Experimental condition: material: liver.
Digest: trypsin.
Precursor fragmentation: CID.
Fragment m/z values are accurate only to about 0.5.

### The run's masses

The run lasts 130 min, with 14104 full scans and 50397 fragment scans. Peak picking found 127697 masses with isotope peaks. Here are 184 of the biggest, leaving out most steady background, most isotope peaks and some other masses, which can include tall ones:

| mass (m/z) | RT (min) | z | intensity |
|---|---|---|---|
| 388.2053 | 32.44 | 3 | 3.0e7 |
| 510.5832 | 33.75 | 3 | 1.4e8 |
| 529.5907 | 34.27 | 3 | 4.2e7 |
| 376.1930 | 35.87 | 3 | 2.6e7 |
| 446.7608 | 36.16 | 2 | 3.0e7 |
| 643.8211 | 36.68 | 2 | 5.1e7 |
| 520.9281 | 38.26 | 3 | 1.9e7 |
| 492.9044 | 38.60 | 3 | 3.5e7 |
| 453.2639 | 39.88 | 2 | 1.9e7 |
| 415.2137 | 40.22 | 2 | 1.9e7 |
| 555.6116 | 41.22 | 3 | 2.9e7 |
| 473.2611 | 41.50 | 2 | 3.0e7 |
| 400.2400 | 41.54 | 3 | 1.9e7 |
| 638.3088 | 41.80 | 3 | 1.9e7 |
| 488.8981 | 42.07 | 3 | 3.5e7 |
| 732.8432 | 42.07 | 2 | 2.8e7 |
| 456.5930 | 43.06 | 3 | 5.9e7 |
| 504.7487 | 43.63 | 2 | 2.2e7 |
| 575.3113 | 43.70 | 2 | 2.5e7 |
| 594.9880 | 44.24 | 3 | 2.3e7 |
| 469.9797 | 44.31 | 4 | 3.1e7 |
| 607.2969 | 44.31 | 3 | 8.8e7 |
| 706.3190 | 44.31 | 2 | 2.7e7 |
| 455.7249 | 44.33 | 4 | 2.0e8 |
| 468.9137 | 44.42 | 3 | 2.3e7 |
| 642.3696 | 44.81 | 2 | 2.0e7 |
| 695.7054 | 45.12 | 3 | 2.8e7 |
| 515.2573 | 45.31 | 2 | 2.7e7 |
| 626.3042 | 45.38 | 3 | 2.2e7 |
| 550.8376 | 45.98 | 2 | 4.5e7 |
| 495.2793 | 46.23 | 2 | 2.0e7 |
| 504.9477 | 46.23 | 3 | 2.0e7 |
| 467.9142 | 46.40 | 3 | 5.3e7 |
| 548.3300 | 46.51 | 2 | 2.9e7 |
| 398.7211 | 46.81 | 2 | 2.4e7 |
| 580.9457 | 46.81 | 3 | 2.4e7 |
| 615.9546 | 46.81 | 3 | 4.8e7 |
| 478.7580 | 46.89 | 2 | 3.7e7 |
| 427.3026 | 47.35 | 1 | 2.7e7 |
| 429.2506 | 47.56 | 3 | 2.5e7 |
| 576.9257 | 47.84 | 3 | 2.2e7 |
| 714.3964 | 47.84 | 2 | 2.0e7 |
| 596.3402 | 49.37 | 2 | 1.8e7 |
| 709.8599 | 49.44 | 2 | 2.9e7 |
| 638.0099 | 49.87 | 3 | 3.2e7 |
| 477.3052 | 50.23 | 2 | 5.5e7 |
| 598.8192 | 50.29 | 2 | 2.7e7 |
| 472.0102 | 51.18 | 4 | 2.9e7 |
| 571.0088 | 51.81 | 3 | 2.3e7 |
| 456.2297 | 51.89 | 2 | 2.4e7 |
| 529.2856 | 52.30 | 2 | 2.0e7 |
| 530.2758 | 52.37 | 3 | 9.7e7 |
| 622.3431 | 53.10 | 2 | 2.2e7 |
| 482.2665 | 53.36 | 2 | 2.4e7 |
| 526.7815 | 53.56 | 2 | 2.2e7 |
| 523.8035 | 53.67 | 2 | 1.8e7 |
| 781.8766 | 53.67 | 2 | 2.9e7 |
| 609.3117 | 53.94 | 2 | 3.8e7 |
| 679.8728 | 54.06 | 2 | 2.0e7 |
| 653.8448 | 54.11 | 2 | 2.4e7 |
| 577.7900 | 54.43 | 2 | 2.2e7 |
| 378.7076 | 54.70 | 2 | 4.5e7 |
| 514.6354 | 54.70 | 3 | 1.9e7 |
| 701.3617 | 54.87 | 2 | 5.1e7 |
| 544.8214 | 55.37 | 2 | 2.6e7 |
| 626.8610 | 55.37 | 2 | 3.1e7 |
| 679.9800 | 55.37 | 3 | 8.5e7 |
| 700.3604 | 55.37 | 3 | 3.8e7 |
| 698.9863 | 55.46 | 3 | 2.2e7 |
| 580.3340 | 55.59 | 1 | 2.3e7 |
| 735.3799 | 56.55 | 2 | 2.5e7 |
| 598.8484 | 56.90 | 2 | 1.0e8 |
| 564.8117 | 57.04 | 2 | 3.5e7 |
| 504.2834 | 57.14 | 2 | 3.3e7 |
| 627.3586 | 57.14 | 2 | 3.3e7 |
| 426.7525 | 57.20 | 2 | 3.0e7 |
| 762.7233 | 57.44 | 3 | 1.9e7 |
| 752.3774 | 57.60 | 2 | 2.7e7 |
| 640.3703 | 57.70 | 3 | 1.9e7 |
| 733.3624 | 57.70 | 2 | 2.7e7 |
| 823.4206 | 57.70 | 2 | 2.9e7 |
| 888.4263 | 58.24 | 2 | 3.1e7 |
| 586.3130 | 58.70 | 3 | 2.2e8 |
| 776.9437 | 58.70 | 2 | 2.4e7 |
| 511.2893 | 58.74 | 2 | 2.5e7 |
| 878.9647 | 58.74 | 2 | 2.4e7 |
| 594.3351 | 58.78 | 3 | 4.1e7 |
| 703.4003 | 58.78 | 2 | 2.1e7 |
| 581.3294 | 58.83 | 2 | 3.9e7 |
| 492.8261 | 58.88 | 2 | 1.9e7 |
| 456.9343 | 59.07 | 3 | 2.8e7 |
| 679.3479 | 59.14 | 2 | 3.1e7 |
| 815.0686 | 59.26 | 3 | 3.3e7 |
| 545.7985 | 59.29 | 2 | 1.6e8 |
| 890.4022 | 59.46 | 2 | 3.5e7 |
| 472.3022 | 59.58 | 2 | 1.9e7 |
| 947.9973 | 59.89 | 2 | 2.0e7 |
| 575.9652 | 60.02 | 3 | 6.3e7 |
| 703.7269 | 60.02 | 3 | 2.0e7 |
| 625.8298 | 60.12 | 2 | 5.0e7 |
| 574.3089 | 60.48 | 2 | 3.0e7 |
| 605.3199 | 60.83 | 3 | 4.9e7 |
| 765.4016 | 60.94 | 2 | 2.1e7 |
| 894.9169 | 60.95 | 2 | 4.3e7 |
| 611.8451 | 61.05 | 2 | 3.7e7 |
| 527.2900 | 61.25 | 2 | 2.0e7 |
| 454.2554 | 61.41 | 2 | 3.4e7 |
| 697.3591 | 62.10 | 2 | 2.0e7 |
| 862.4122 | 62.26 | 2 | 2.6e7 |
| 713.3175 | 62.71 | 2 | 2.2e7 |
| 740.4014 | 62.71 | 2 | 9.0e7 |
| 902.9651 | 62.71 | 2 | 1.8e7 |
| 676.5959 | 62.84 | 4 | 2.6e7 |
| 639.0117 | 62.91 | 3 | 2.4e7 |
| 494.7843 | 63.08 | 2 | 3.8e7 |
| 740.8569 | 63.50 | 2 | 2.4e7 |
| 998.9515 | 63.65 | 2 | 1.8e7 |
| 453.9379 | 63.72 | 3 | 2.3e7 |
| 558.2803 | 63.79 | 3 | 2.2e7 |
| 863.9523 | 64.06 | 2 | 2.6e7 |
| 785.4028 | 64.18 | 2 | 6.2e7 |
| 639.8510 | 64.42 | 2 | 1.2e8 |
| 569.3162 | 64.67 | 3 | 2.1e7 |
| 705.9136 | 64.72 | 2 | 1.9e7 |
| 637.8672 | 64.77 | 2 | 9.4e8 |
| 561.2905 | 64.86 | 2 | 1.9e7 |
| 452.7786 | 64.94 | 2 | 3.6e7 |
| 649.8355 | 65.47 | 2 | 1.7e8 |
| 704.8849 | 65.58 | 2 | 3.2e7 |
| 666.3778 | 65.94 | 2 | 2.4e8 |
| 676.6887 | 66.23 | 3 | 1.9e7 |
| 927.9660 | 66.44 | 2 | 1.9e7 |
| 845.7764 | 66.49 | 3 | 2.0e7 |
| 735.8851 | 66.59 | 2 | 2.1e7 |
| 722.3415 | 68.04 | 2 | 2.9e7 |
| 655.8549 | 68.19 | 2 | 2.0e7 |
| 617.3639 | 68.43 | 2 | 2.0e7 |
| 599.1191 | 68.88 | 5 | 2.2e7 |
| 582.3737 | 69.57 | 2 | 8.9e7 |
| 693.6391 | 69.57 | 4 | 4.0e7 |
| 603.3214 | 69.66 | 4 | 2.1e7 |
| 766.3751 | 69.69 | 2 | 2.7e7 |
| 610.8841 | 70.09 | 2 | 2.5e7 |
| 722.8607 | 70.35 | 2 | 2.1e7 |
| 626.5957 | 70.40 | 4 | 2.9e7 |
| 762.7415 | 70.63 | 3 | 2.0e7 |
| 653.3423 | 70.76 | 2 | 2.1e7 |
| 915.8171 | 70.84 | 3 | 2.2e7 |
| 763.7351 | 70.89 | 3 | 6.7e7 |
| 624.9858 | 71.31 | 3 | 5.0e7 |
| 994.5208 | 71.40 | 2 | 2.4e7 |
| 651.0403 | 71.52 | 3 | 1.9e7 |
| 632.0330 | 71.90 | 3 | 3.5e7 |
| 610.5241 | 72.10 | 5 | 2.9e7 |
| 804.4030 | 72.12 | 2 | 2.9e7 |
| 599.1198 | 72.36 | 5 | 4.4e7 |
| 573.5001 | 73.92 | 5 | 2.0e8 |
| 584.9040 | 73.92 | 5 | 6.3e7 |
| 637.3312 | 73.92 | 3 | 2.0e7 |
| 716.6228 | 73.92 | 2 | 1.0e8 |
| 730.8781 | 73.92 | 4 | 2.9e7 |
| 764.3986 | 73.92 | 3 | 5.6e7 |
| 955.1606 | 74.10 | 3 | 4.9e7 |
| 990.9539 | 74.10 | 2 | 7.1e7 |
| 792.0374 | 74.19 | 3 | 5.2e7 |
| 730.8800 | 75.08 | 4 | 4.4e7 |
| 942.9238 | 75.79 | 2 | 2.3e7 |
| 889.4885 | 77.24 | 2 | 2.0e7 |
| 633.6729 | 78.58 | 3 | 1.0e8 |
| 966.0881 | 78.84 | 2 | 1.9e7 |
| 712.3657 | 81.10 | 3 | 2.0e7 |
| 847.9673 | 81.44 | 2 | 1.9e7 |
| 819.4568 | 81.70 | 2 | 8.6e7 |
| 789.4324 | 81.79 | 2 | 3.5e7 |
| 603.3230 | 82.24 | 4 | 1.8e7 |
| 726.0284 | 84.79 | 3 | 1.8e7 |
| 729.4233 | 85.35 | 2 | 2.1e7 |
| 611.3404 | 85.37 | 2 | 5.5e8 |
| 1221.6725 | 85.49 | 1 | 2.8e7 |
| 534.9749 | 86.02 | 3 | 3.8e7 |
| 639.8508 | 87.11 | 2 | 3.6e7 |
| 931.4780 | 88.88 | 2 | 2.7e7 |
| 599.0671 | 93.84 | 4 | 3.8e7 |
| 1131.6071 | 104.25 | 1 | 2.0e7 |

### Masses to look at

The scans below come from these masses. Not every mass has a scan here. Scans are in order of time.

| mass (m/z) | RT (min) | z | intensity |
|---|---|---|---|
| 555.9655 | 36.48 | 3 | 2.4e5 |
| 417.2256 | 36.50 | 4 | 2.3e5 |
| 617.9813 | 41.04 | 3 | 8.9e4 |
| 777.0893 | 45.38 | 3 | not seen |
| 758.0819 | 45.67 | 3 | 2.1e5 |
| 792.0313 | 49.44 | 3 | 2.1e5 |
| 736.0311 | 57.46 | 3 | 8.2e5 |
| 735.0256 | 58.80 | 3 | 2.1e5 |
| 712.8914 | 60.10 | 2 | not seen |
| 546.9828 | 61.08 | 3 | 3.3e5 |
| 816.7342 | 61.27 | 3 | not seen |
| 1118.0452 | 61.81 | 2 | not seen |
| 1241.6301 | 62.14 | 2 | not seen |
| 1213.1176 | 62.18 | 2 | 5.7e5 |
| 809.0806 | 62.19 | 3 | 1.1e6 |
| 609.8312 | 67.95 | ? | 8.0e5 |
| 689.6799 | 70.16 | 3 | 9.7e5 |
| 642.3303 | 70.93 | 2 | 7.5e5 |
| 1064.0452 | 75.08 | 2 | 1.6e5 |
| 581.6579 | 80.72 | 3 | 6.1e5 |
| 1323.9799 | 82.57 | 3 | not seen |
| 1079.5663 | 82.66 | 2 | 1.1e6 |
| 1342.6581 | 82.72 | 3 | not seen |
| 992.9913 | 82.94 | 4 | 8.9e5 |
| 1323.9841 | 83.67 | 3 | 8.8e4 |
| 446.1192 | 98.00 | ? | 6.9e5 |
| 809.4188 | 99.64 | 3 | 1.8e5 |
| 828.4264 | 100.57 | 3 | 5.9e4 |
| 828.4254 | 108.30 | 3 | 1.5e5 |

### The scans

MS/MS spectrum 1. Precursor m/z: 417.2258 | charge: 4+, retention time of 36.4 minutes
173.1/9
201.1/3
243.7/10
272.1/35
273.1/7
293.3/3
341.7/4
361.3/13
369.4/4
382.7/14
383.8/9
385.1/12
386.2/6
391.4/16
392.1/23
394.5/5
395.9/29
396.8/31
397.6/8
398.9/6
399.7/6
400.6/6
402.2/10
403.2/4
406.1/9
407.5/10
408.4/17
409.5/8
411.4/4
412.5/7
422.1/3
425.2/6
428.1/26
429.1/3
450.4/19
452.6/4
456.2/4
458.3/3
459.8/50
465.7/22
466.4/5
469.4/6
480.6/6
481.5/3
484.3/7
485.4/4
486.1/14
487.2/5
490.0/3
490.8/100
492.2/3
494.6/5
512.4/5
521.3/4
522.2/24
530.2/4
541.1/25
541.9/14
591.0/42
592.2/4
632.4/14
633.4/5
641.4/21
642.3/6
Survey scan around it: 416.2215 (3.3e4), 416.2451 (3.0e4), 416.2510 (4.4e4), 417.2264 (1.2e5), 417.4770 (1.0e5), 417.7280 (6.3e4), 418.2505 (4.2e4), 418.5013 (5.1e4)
Peptide candidates:
* IKEHEESLDVTIPR (prob. 90%)
Fragment ions:
243.7 → y4 2+
272.1 → y2
361.3 → b9 3+
385.1 → y3
407.5 → y7 2+
428.1 → b11 3+
465.7 → b12 3+
486.1 → y4
487.2 → y4 isotope
541.1 → b9 2+
591.0 → b10 2+
632.4 → b11-H2O 2+
641.4 → b11 2+

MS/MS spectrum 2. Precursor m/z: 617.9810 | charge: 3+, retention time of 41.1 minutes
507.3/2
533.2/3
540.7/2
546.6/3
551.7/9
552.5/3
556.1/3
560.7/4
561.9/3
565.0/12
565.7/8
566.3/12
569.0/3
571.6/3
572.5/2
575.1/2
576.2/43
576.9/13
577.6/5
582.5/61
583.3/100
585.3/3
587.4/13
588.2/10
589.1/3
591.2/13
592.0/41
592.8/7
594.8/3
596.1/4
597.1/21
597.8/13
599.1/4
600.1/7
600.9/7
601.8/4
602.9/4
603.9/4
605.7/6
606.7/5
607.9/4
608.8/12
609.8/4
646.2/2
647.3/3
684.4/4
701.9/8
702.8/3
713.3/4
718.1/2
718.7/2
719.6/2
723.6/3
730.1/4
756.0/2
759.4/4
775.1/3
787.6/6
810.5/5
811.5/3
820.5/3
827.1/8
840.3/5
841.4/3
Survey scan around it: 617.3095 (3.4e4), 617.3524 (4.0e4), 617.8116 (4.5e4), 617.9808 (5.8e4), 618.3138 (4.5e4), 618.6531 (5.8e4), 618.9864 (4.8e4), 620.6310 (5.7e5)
Peptide candidates:
* [Carbamidomethyl]-AAHIFNESLVC[Carbamidomethyl]HQIR (prob. 25%)
* something else (prob. 75%)
Fragment ions:
551.7 → y13 3+
713.3 → y5
827.1 → y13 2+
840.3 → b7
841.4 → b7 isotope

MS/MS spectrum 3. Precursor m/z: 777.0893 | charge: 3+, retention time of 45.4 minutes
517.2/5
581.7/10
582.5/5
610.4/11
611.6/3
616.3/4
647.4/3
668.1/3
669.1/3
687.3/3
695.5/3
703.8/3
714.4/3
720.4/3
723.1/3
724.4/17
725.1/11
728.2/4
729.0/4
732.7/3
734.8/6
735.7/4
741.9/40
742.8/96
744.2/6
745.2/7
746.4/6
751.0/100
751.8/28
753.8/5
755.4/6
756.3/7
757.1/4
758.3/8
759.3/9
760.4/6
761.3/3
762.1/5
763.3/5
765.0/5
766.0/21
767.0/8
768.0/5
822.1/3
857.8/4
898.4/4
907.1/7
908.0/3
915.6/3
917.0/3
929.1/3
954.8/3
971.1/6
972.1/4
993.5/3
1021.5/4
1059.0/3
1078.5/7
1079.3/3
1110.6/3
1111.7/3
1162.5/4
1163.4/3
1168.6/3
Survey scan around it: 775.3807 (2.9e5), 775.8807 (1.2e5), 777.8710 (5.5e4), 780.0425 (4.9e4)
Peptide candidates: no reliable match

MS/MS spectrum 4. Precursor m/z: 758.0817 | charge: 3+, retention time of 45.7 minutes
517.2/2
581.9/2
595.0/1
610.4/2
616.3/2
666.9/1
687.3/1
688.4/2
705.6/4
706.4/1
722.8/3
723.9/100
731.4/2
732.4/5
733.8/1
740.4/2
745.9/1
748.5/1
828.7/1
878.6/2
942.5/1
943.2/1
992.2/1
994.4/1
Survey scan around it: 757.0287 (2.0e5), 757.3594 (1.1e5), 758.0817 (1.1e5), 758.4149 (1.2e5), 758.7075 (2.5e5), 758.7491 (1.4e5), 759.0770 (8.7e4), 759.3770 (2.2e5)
Peptide candidates:
* VISTTKAPAAIGPYSQAVQVDR (prob. 90%)
Fragment ions:
581.9 → y10 2+
616.3 → y5
878.6 → b18 2+

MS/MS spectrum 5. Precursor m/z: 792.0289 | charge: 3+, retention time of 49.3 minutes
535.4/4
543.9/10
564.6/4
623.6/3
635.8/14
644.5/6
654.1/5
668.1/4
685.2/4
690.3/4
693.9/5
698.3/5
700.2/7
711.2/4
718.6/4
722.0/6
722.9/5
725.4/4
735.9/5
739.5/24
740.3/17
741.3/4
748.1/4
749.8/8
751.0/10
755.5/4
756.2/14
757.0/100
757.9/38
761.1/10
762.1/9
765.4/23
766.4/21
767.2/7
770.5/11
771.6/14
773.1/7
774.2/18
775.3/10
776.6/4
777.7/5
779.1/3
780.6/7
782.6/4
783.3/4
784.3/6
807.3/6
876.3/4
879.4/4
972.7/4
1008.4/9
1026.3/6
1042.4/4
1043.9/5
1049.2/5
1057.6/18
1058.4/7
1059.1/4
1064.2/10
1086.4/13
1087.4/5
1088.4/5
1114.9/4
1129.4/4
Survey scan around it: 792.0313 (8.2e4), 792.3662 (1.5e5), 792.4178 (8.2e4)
Peptide candidates:
* [Carbamidomethyl]-AHIMPAEFSSC[Carbamidomethyl]PLNSDEAVNK (prob. 40%)
* AH[Carbamidomethyl]IMPAEFSSC[Carbamidomethyl]PLNSDEAVNK (prob. 10%)
* something else (prob. 50%)
The fragments leave the site open.
Fragment ions (top candidate):
543.9 → y10 2+
635.8 → b11-H2O 2+
876.3 → y8
1008.4 → b18 2+
1057.6 → b19 2+
1086.4 → y10
1087.4 → y10 isotope

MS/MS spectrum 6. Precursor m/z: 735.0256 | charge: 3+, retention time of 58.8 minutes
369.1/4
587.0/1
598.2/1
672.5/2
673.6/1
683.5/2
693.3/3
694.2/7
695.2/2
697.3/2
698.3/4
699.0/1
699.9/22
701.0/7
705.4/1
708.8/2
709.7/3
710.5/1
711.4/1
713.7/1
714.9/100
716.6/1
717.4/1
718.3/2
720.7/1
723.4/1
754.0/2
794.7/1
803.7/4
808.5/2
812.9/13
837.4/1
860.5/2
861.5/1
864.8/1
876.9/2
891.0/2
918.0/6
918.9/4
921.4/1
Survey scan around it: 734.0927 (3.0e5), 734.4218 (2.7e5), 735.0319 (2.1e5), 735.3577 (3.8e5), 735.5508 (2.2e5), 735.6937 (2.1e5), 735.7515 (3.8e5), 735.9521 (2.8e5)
Peptide candidates:
* RSVLGNNFYEYYVNDPPR (prob. 60%)
* something else (prob. 40%)
Fragment ions:
369.1 → y3
672.5 → b11 2+
697.3 → y6
803.7 → b13 2+
918.0 → b15 2+

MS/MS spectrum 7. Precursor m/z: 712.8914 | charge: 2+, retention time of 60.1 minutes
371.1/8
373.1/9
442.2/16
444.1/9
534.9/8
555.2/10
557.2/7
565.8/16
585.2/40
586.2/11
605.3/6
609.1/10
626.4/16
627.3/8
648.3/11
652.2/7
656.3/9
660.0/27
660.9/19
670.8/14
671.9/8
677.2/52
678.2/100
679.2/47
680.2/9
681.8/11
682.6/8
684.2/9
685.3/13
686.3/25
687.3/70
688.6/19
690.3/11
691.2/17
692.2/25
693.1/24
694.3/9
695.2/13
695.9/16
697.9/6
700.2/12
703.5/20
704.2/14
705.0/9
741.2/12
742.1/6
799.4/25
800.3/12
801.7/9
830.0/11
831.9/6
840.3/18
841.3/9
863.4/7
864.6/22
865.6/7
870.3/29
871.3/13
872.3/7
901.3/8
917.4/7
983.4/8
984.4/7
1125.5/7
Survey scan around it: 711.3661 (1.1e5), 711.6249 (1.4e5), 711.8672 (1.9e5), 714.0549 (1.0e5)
Peptide candidates:
* [Carbamidomethyl]-LEAALADVPELAR (prob. 70%)
* something else (prob. 30%)
Fragment ions:
371.1 → b3
442.2 → b4
555.2 → b5
585.2 → y5
586.2 → y5 isotope
626.4 → b6
627.3 → b6 isotope
684.2 → y6
741.2 → b7
742.1 → b7 isotope
799.4 → y7
800.3 → y7 isotope
840.3 → b8
841.3 → b8 isotope
870.3 → y8
871.3 → y8 isotope
983.4 → y9
1125.5 → y11

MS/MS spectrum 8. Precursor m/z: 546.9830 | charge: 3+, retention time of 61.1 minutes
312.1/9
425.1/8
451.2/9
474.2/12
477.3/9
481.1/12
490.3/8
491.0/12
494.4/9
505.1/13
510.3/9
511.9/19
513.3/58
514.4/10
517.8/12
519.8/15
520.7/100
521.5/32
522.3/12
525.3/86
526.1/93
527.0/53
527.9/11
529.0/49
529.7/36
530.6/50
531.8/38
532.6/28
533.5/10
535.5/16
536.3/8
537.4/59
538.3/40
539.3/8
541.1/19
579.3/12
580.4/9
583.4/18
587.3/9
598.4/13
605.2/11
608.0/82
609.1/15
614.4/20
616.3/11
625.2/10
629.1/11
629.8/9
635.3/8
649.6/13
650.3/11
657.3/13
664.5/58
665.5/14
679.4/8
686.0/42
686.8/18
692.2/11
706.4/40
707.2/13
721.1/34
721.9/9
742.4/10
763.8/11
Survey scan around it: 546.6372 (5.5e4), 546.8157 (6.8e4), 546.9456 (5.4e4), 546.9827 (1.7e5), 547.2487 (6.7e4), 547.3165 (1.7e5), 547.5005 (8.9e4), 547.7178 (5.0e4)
Peptide candidates: no reliable match

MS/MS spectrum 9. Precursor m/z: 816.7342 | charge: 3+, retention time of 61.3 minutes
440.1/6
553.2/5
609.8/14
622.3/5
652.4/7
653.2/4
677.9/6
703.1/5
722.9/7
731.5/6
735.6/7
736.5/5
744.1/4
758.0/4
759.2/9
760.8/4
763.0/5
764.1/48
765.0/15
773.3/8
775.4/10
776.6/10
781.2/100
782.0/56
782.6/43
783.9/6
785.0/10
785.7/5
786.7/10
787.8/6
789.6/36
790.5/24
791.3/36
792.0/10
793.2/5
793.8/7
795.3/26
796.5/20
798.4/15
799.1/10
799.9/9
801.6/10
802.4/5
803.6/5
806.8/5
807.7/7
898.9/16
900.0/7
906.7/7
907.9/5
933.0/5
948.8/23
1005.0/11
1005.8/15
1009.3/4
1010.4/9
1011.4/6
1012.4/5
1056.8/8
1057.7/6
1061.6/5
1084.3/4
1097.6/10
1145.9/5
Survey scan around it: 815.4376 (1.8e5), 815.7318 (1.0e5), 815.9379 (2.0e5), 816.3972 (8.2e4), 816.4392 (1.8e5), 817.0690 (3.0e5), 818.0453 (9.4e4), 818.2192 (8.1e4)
Peptide candidates:
* [Carbamidomethyl]-TPALIVYGDQDPMGSSSFQHLK (prob. 30%)
* something else (prob. 70%)
Fragment ions:
440.1 → b4
553.2 → b5
609.8 → y11 2+
652.4 → b6
731.5 → y13 2+
759.2 → y6
764.1 → y21 3+
898.9 → y16 2+
948.8 → y17 2+
1005.0 → y18 2+
1061.6 → y19 2+

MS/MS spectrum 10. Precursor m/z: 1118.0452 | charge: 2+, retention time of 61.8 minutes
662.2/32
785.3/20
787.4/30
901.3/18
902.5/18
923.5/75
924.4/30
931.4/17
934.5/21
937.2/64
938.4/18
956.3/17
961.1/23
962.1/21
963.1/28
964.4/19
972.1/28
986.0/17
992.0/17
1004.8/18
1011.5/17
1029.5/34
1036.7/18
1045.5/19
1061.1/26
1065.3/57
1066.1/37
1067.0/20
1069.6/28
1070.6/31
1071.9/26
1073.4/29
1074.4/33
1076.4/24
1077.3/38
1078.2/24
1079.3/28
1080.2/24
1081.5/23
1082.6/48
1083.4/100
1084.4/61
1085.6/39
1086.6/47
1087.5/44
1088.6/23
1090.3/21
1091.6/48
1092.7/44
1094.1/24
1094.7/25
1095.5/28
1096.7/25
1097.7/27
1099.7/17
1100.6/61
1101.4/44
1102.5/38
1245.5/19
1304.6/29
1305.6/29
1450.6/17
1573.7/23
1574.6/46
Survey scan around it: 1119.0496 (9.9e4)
Peptide candidates:
* LRQYLLNQGWWDEEQEK (prob. 90%)
Fragment ions:
662.2 → y5
787.4 → b6
901.3 → b7
963.1 → y7
1011.5 → b8-H2O
1029.5 → b8
1086.6 → b9
1573.7 → b12

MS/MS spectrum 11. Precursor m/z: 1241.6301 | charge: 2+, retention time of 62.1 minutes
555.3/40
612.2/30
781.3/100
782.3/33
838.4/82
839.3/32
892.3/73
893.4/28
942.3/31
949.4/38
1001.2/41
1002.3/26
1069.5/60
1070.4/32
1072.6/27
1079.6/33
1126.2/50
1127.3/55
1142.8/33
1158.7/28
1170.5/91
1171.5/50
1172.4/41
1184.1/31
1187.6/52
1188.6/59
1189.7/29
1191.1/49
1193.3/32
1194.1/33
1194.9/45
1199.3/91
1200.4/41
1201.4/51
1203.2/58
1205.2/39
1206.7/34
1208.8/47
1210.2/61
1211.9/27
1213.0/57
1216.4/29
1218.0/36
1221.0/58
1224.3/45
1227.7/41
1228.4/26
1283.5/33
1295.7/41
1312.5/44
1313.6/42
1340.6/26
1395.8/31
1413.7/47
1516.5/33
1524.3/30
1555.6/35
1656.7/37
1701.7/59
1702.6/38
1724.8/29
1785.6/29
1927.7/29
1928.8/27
Peptide candidates:
* [Carbamidomethyl]-GGSVQVLEDQELTC[Carbamidomethyl]QPEPLVVK (prob. 35%)
* something else (prob. 65%)
Fragment ions:
555.3 → y5
781.3 → y7
782.3 → y7 isotope
942.3 → b9
949.4 → y16 2+
1069.5 → y9
1170.5 → y10
1171.5 → y10 isotope
1199.3 → b11
1200.4 → b11 isotope
1283.5 → y11
1312.5 → b12
1313.6 → b12 isotope
1413.7 → b13
1701.7 → b15
1702.6 → b15 isotope
1927.7 → b17
1928.8 → b17 isotope

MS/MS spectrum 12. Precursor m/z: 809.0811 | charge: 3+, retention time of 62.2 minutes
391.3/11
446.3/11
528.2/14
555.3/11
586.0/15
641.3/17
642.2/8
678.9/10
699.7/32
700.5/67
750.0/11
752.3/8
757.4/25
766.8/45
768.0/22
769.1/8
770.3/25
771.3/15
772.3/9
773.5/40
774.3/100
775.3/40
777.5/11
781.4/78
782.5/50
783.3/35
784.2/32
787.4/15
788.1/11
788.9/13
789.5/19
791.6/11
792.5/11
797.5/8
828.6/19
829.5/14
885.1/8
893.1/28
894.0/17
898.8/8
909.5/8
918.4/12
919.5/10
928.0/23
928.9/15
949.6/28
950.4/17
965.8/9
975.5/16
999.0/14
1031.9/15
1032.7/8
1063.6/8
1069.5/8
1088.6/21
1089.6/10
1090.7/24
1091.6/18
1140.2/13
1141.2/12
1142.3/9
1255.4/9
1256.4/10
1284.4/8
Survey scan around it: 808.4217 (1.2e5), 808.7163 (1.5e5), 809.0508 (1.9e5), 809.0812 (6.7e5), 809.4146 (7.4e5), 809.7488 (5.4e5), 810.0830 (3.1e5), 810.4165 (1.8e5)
Peptide candidates:
* GGSVQVLEDQELTC[Carbamidomethyl]QPEPLVVK (prob. 99%)
Fragment ions:
391.3 → y7 2+
528.2 → b6
555.3 → y5
641.3 → b7
678.9 → b13 2+
750.0 → b14-H2O 2+
752.3 → b8-H2O
770.3 → b8
771.3 → b8 isotope
781.4 → y7
782.5 → y7 isotope
828.6 → y14 2+
893.1 → y15 2+
909.5 → y8
949.6 → y16 2+
975.5 → b18-H2O 2+
999.0 → y17 2+
1069.5 → y9
1090.7 → b20 2+
1140.2 → b21 2+
1255.4 → b12

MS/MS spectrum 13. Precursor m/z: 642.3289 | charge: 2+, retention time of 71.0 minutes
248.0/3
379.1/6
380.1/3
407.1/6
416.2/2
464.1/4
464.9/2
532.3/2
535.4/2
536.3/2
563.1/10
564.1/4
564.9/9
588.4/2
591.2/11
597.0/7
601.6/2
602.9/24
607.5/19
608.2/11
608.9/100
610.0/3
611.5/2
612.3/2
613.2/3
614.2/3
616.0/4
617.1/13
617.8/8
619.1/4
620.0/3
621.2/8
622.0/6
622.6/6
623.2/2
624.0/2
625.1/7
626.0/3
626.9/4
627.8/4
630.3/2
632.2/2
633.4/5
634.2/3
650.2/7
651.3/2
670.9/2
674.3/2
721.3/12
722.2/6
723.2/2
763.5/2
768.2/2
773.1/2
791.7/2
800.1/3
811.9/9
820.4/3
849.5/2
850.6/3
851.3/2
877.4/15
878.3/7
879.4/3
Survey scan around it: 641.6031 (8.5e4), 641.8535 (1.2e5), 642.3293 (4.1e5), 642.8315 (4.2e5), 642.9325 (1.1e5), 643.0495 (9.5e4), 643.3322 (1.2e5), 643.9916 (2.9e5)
Peptide candidates:
* [Carbamidomethyl]-YWGVASFLQR (prob. 40%)
* something else (prob. 60%)
Fragment ions:
379.1 → a2
407.1 → b2
464.1 → b3
464.9 → b3 isotope
563.1 → b4
564.1 → b4 isotope
650.2 → y5
651.3 → y5 isotope
721.3 → y6 or b6
820.4 → y7
877.4 → y8
878.3 → y8 isotope

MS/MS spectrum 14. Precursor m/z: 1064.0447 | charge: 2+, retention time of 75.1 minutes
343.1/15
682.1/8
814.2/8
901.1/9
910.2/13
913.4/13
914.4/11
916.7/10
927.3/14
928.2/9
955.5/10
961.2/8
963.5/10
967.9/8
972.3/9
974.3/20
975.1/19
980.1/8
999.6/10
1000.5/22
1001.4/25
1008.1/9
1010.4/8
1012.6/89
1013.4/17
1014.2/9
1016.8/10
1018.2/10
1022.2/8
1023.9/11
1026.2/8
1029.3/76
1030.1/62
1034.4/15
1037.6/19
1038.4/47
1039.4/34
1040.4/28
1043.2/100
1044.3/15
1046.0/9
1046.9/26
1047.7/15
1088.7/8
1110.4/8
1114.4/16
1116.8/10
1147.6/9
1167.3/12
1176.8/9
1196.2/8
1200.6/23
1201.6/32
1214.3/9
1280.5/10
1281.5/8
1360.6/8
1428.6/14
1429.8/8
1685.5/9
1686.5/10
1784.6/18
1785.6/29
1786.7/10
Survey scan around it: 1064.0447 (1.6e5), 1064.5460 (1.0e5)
Peptide candidates:
* [Carbamidomethyl]-LDGNELDLSLSDLNEVPVK (prob. 20%)
* LDGNE[Carbamidomethyl]LDLSLSDLNEVPVK (prob. 10%)
* something else (prob. 70%)
The fragments leave the site open.
Fragment ions (top candidate):
343.1 → y3 or b3
682.1 → b6-NH3
814.2 → b7
910.2 → b8-NH3
913.4 → y8
927.3 → b8
928.2 → b8 isotope
1000.5 → y9
1110.4 → b10-NH3
1200.6 → y11
1214.3 → b11
1428.6 → y13
1429.8 → y13 isotope
1685.5 → b15
1686.5 → b15 isotope
1784.6 → b16 or y16

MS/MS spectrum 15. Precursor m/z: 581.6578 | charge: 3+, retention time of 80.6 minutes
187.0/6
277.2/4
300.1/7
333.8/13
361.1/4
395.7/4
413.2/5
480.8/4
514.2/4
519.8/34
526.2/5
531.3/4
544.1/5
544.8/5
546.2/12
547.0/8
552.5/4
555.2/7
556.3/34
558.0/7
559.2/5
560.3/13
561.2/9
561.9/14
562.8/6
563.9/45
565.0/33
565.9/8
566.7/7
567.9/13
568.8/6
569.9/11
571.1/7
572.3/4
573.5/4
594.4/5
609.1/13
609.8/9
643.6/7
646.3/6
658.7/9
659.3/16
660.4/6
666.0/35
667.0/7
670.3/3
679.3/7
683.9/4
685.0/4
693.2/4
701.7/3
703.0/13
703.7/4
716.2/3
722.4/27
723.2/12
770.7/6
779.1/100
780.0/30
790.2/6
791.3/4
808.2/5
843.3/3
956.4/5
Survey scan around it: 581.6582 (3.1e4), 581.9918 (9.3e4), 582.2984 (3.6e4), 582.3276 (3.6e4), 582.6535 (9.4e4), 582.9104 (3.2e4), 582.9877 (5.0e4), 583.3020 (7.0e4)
Peptide candidates:
* SVLLLEQFFLPH[Carbamidomethyl]SR (prob. 70%)
* something else (prob. 30%)
Fragment ions:
187.0 → b2
300.1 → b3
333.8 → y5 2+
413.2 → b4
480.8 → y7 2+
519.8 → y12 3+
526.2 → b5
544.8 → y8 2+
609.1 → y9 2+
666.0 → y10 2+
722.4 → y11 2+
779.1 → y12 2+

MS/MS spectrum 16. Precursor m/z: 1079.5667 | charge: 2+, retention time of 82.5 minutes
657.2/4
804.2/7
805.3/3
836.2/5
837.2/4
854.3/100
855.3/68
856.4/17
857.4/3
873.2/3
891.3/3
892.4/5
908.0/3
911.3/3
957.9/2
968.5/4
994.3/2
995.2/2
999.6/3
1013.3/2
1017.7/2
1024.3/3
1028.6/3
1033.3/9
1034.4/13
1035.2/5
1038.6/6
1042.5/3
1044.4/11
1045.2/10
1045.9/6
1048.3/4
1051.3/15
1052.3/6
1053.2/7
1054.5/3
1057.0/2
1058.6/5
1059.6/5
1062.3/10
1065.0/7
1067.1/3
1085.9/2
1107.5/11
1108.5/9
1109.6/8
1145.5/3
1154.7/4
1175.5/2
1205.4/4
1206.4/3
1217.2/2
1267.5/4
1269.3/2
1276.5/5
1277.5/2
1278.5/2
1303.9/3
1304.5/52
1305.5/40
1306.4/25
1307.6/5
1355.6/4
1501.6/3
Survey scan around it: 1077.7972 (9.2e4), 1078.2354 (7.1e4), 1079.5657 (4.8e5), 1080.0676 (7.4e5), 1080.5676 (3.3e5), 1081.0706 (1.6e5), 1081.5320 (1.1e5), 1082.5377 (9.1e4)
Peptide candidates:
* [Carbamidomethyl]-IPFLEFSC[Carbamidomethyl]PGVPPGLETLK (prob. 40%)
* something else (prob. 60%)
Fragment ions:
657.2 → b5
804.2 → b6
805.3 → b6 isotope
854.3 → y8
855.3 → y8 isotope
891.3 → b7
994.3 → y18 2+
1033.3 → b8-H2O
1034.4 → b8-NH3
1035.2 → b8-NH3 isotope
1051.3 → b8
1052.3 → b8 isotope
1107.5 → y11
1108.5 → y11 isotope
1205.4 → b10
1206.4 → b10 isotope
1267.5 → y12
1276.5 → a11
1304.5 → b11
1305.5 → b11 isotope
1501.6 → y14

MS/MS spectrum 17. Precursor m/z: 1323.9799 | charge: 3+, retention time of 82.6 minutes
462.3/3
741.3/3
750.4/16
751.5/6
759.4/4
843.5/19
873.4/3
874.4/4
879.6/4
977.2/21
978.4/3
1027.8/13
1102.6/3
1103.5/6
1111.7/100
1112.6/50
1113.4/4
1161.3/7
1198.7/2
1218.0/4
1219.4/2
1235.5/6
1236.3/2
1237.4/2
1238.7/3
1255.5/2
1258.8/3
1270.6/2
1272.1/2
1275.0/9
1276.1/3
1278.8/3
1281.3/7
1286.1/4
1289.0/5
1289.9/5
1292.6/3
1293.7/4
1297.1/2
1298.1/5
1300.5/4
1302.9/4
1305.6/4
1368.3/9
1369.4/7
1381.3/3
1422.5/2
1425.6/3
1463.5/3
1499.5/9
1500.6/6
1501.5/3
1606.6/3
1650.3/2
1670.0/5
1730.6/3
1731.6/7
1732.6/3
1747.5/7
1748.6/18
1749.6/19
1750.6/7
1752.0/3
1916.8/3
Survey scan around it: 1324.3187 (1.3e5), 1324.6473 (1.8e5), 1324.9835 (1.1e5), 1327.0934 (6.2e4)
Peptide candidates:
* LFATEATSDWLN[Deamidated]ANNVPATPVAWPSQEGQNPSLSSIR (prob. 55%)
* LFATEATSDWLNAN[Deamidated]NVPATPVAWPSQEGQNPSLSSIR (prob. 20%)
* LFATEATSDWLNANN[Deamidated]VPATPVAWPSQEGQNPSLSSIR (prob. 10%)
* something else (prob. 15%)
The fragments leave the site open.
Fragment ions (top candidate):
462.3 → y4
741.3 → y7-H2O
750.4 → y14 2+
759.4 → y7
843.5 → y15 2+
873.4 → y8
977.2 → y18 2+
1027.8 → y19 2+
1111.7 → y21 2+
1218.0 → y23 2+
1235.5 → b11
1236.3 → b11 isotope
1275.0 → y24 2+
1368.3 → y26 2+
1499.5 → y14
1500.6 → y14 isotope
1730.6 → b16-H2O
1731.6 → b16-NH3
1732.6 → b16-NH3 isotope
1748.6 → b16
1749.6 → b16 isotope
1916.8 → b18

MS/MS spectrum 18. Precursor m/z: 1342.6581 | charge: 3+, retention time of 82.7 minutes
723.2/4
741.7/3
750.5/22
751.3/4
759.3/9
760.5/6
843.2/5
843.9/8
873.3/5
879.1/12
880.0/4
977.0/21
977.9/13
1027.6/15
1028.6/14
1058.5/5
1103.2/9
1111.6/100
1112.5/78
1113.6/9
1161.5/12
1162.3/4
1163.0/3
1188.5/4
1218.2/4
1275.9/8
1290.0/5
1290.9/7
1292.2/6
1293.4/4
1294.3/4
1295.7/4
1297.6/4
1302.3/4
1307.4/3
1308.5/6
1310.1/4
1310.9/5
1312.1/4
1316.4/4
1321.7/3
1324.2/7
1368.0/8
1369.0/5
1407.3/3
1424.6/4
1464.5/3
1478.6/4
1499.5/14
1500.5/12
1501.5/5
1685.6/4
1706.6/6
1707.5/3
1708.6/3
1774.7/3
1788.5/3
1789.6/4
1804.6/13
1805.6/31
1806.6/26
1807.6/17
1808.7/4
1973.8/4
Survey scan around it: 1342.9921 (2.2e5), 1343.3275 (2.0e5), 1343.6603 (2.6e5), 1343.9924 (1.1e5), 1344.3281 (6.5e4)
Peptide candidates:
* [Carbamidomethyl]-LFATEATSDWLNANNVPATPVAWPSQEGQNPSLSSIR (prob. 35%)
* something else (prob. 65%)
Fragment ions:
750.5 → y14 2+
759.3 → y7
760.5 → y7 isotope
873.3 → y8
879.1 → y16 2+
977.0 → y18 2+
1027.6 → y19 2+
1058.5 → y10
1111.6 → y21 2+
1161.5 → y22 2+ or b10-H2O
1218.2 → y23 2+
1292.2 → b11
1368.0 → y26 2+
1499.5 → y14
1500.5 → y14 isotope
1685.6 → y15
1804.6 → b16

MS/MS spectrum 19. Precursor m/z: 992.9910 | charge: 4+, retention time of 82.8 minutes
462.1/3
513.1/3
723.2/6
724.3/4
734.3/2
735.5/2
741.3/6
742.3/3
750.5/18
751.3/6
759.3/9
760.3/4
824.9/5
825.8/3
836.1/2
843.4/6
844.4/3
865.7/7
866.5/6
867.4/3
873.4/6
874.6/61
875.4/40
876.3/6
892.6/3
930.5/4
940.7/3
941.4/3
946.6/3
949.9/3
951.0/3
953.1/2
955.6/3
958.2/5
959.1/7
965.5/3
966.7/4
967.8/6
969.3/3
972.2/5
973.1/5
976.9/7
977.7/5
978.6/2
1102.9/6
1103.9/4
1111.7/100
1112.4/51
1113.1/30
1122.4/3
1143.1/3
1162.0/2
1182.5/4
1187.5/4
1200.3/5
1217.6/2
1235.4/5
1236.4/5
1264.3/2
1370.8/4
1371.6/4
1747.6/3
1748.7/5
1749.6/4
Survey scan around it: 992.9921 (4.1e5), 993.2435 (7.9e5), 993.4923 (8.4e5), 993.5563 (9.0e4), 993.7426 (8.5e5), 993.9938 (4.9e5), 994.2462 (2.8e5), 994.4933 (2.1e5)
Peptide candidates:
* LFATEATSDWLNANNVPATPVAWPSQEGQNPSLSSIR (prob. 90%)
Fragment ions:
462.1 → y4
734.3 → b7
750.5 → y14 2+
759.3 → y7
760.3 → y7 isotope
873.4 → y8
874.6 → b16 2+
976.9 → y18 2+
1111.7 → y21 2+
1122.4 → b10
1187.5 → y11
1747.6 → b16

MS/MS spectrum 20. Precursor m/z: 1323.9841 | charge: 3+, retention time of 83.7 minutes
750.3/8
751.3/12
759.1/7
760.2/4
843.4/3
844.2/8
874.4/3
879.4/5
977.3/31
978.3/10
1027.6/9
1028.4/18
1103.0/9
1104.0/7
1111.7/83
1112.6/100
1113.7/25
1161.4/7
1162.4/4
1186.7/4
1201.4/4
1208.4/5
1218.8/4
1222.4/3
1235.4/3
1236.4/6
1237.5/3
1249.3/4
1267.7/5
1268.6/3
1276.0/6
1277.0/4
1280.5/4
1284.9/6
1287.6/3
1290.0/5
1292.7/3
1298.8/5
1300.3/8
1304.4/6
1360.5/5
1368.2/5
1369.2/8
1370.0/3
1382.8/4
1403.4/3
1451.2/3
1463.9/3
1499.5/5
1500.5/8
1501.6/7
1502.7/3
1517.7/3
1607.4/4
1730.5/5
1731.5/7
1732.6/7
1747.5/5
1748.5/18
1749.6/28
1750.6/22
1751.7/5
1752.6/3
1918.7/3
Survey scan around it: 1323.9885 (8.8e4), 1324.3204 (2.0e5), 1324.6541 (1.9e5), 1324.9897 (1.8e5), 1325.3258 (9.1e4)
Peptide candidates:
* LFATEATSDWLNANN[Deamidated]VPATPVAWPSQEGQNPSLSSIR (prob. 35%)
* LFATEATSDWLNAN[Deamidated]NVPATPVAWPSQEGQNPSLSSIR (prob. 20%)
* LFATEATSDWLNANNVPATPVAWPSQEGQN[Deamidated]PSLSSIR (prob. 15%)
* LFATEATSDWLN[Deamidated]ANNVPATPVAWPSQEGQNPSLSSIR (prob. 10%)
* something else (prob. 20%)
The fragments leave the site open.
Fragment ions (top candidate):
843.4 → y15 2+
977.3 → y18 2+
1027.6 → y19 2+
1103.0 → y21-NH3 2+ or y21-H2O 2+
1111.7 → y21 2+
1218.8 → y23 2+
1368.2 → y26 2+
1748.5 → b16

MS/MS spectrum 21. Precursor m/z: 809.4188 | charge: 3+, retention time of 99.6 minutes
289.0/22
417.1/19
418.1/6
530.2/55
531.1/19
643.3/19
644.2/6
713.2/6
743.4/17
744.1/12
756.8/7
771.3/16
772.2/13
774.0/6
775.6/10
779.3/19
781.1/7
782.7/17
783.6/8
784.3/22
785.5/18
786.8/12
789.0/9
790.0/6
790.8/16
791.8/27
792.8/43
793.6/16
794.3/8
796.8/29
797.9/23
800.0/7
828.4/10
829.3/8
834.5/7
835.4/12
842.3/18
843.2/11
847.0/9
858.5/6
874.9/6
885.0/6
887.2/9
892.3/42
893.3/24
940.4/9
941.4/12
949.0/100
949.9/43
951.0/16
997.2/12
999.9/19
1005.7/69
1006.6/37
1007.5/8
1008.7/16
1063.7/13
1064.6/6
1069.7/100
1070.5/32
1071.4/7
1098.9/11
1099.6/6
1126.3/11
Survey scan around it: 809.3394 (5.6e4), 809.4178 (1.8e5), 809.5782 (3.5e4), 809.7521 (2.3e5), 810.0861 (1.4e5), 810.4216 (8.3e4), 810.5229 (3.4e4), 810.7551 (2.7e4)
Peptide candidates:
* NWLLFAC[Carbamidomethyl]HVTNEVAQLIQGGR (prob. 99%)
Fragment ions:
289.0 → y3
417.1 → y4
418.1 → y4 isotope
530.2 → y5
531.1 → y5 isotope
643.3 → y6
644.2 → y6 isotope
743.4 → b12 2+
771.3 → y7
792.8 → b13 2+
828.4 → b14 2+
842.3 → y8
843.2 → y8 isotope
892.3 → b15 2+
941.4 → y9
949.0 → b16 2+
1005.7 → b17 2+
1063.7 → y19 2+
1069.7 → b18 2+

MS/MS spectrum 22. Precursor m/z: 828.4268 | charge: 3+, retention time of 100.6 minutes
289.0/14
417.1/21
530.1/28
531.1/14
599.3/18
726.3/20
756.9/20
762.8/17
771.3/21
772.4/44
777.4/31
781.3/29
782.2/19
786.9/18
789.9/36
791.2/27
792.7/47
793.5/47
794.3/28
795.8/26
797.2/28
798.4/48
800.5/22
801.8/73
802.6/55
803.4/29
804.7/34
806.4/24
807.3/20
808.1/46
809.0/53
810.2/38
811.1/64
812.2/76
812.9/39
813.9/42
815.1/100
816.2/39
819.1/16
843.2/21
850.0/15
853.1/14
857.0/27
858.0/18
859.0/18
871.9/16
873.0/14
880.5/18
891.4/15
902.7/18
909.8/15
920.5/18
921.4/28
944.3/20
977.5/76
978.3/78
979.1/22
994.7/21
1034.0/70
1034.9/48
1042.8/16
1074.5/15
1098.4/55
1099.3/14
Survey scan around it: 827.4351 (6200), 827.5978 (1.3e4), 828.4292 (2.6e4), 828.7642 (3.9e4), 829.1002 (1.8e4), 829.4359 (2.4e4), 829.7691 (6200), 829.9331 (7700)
Peptide candidates:
* [Carbamidomethyl]-NWLLFAC[Carbamidomethyl]HVTNEVAQLIQGGR (prob. 15%)
* NWLLFAC[Carbamidomethyl]H[Carbamidomethyl]VTNEVAQLIQGGR (prob. 15%)
* NWLLFAC[Carbamidomethyl]HVTNE[Carbamidomethyl]VAQLIQGGR (prob. 5%)
* something else (prob. 65%)
The fragments leave the site open.
Fragment ions (top candidate):
289.0 → y3
417.1 → y4
530.1 → y5
771.3 → y7
772.4 → b12 2+
857.0 → b14 2+
921.4 → b15 2+
977.5 → b16 2+
1034.0 → b17 2+
1098.4 → b18 2+

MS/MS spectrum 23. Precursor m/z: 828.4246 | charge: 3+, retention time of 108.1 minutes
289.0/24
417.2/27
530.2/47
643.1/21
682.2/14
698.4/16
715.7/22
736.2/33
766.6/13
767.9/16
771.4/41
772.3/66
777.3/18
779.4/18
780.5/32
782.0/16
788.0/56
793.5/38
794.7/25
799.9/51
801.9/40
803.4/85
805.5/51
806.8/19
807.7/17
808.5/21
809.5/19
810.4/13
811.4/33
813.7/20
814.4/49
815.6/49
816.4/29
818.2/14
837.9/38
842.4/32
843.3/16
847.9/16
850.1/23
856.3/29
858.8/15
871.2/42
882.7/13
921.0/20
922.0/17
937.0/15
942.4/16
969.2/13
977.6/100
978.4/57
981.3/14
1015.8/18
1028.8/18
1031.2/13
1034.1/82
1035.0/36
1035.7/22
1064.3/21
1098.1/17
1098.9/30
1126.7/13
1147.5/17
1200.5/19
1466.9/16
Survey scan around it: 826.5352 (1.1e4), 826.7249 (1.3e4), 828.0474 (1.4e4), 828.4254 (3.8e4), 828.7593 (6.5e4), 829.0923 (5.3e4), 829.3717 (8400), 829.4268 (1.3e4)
Peptide candidates:
* [Carbamidomethyl]-NWLLFAC[Carbamidomethyl]HVTNEVAQLIQGGR (prob. 20%)
* NWLLFAC[Carbamidomethyl]H[Carbamidomethyl]VTNEVAQLIQGGR (prob. 15%)
* NWLLFAC[Carbamidomethyl]HVTNE[Carbamidomethyl]VAQLIQGGR (prob. 5%)
* something else (prob. 60%)
The fragments leave the site open.
Fragment ions (top candidate):
289.0 → y3
417.2 → y4
530.2 → y5
698.4 → b11-H2O 2+
771.4 → y7
772.3 → b12 2+
842.4 → y8
843.3 → y8 isotope
847.9 → b14-H2O 2+
921.0 → b15 2+
977.6 → b16 2+
1034.1 → b17 2+
1098.1 → b18 2+
1126.7 → b19 2+

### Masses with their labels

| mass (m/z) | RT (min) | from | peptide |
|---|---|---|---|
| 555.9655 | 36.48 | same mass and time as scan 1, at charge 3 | IKEHEESLDVTIPR |
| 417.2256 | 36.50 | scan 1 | IKEHEESLDVTIPR |
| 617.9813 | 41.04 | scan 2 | [Carbamidomethyl]-AAHIFNESLVC[Carbamidomethyl]HQIR (only a guess) |
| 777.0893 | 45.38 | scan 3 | not assigned |
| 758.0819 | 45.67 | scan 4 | VISTTKAPAAIGPYSQAVQVDR |
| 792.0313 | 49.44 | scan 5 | [Carbamidomethyl]-AHIMPAEFSSC[Carbamidomethyl]PLNSDEAVNK (only a guess) |
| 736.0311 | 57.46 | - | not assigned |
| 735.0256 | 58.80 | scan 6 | RSVLGNNFYEYYVNDPPR (uncertain) |
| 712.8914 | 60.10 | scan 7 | [Carbamidomethyl]-LEAALADVPELAR (uncertain) |
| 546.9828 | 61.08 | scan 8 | not assigned |
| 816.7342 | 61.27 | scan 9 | [Carbamidomethyl]-TPALIVYGDQDPMGSSSFQHLK (only a guess) |
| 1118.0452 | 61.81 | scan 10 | LRQYLLNQGWWDEEQEK |
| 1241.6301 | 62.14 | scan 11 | [Carbamidomethyl]-GGSVQVLEDQELTC[Carbamidomethyl]QPEPLVVK (only a guess) |
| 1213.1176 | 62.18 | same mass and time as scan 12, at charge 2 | GGSVQVLEDQELTC[Carbamidomethyl]QPEPLVVK |
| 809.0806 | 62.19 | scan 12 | GGSVQVLEDQELTC[Carbamidomethyl]QPEPLVVK |
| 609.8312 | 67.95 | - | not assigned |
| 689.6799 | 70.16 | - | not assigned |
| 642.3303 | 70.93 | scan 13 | [Carbamidomethyl]-YWGVASFLQR (only a guess) |
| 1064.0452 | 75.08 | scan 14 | [Carbamidomethyl]-LDGNELDLSLSDLNEVPVK (only a guess) |
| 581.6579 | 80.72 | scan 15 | SVLLLEQFFLPH[Carbamidomethyl]SR (uncertain) |
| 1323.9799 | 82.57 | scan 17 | LFATEATSDWLN[Deamidated]ANNVPATPVAWPSQEGQNPSLSSIR (site uncertain) |
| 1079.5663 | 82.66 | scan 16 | [Carbamidomethyl]-IPFLEFSC[Carbamidomethyl]PGVPPGLETLK (only a guess) |
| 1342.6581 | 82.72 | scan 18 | [Carbamidomethyl]-LFATEATSDWLNANNVPATPVAWPSQEGQNPSLSSIR (only a guess) |
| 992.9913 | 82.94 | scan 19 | LFATEATSDWLNANNVPATPVAWPSQEGQNPSLSSIR |
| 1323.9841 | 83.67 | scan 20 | LFATEATSDWLNANN[Deamidated]VPATPVAWPSQEGQNPSLSSIR (only a guess) |
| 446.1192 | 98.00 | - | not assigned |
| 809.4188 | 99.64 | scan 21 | NWLLFAC[Carbamidomethyl]HVTNEVAQLIQGGR |
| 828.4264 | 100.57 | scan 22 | [Carbamidomethyl]-NWLLFAC[Carbamidomethyl]HVTNEVAQLIQGGR (only a guess) |
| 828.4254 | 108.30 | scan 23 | [Carbamidomethyl]-NWLLFAC[Carbamidomethyl]HVTNEVAQLIQGGR (only a guess) |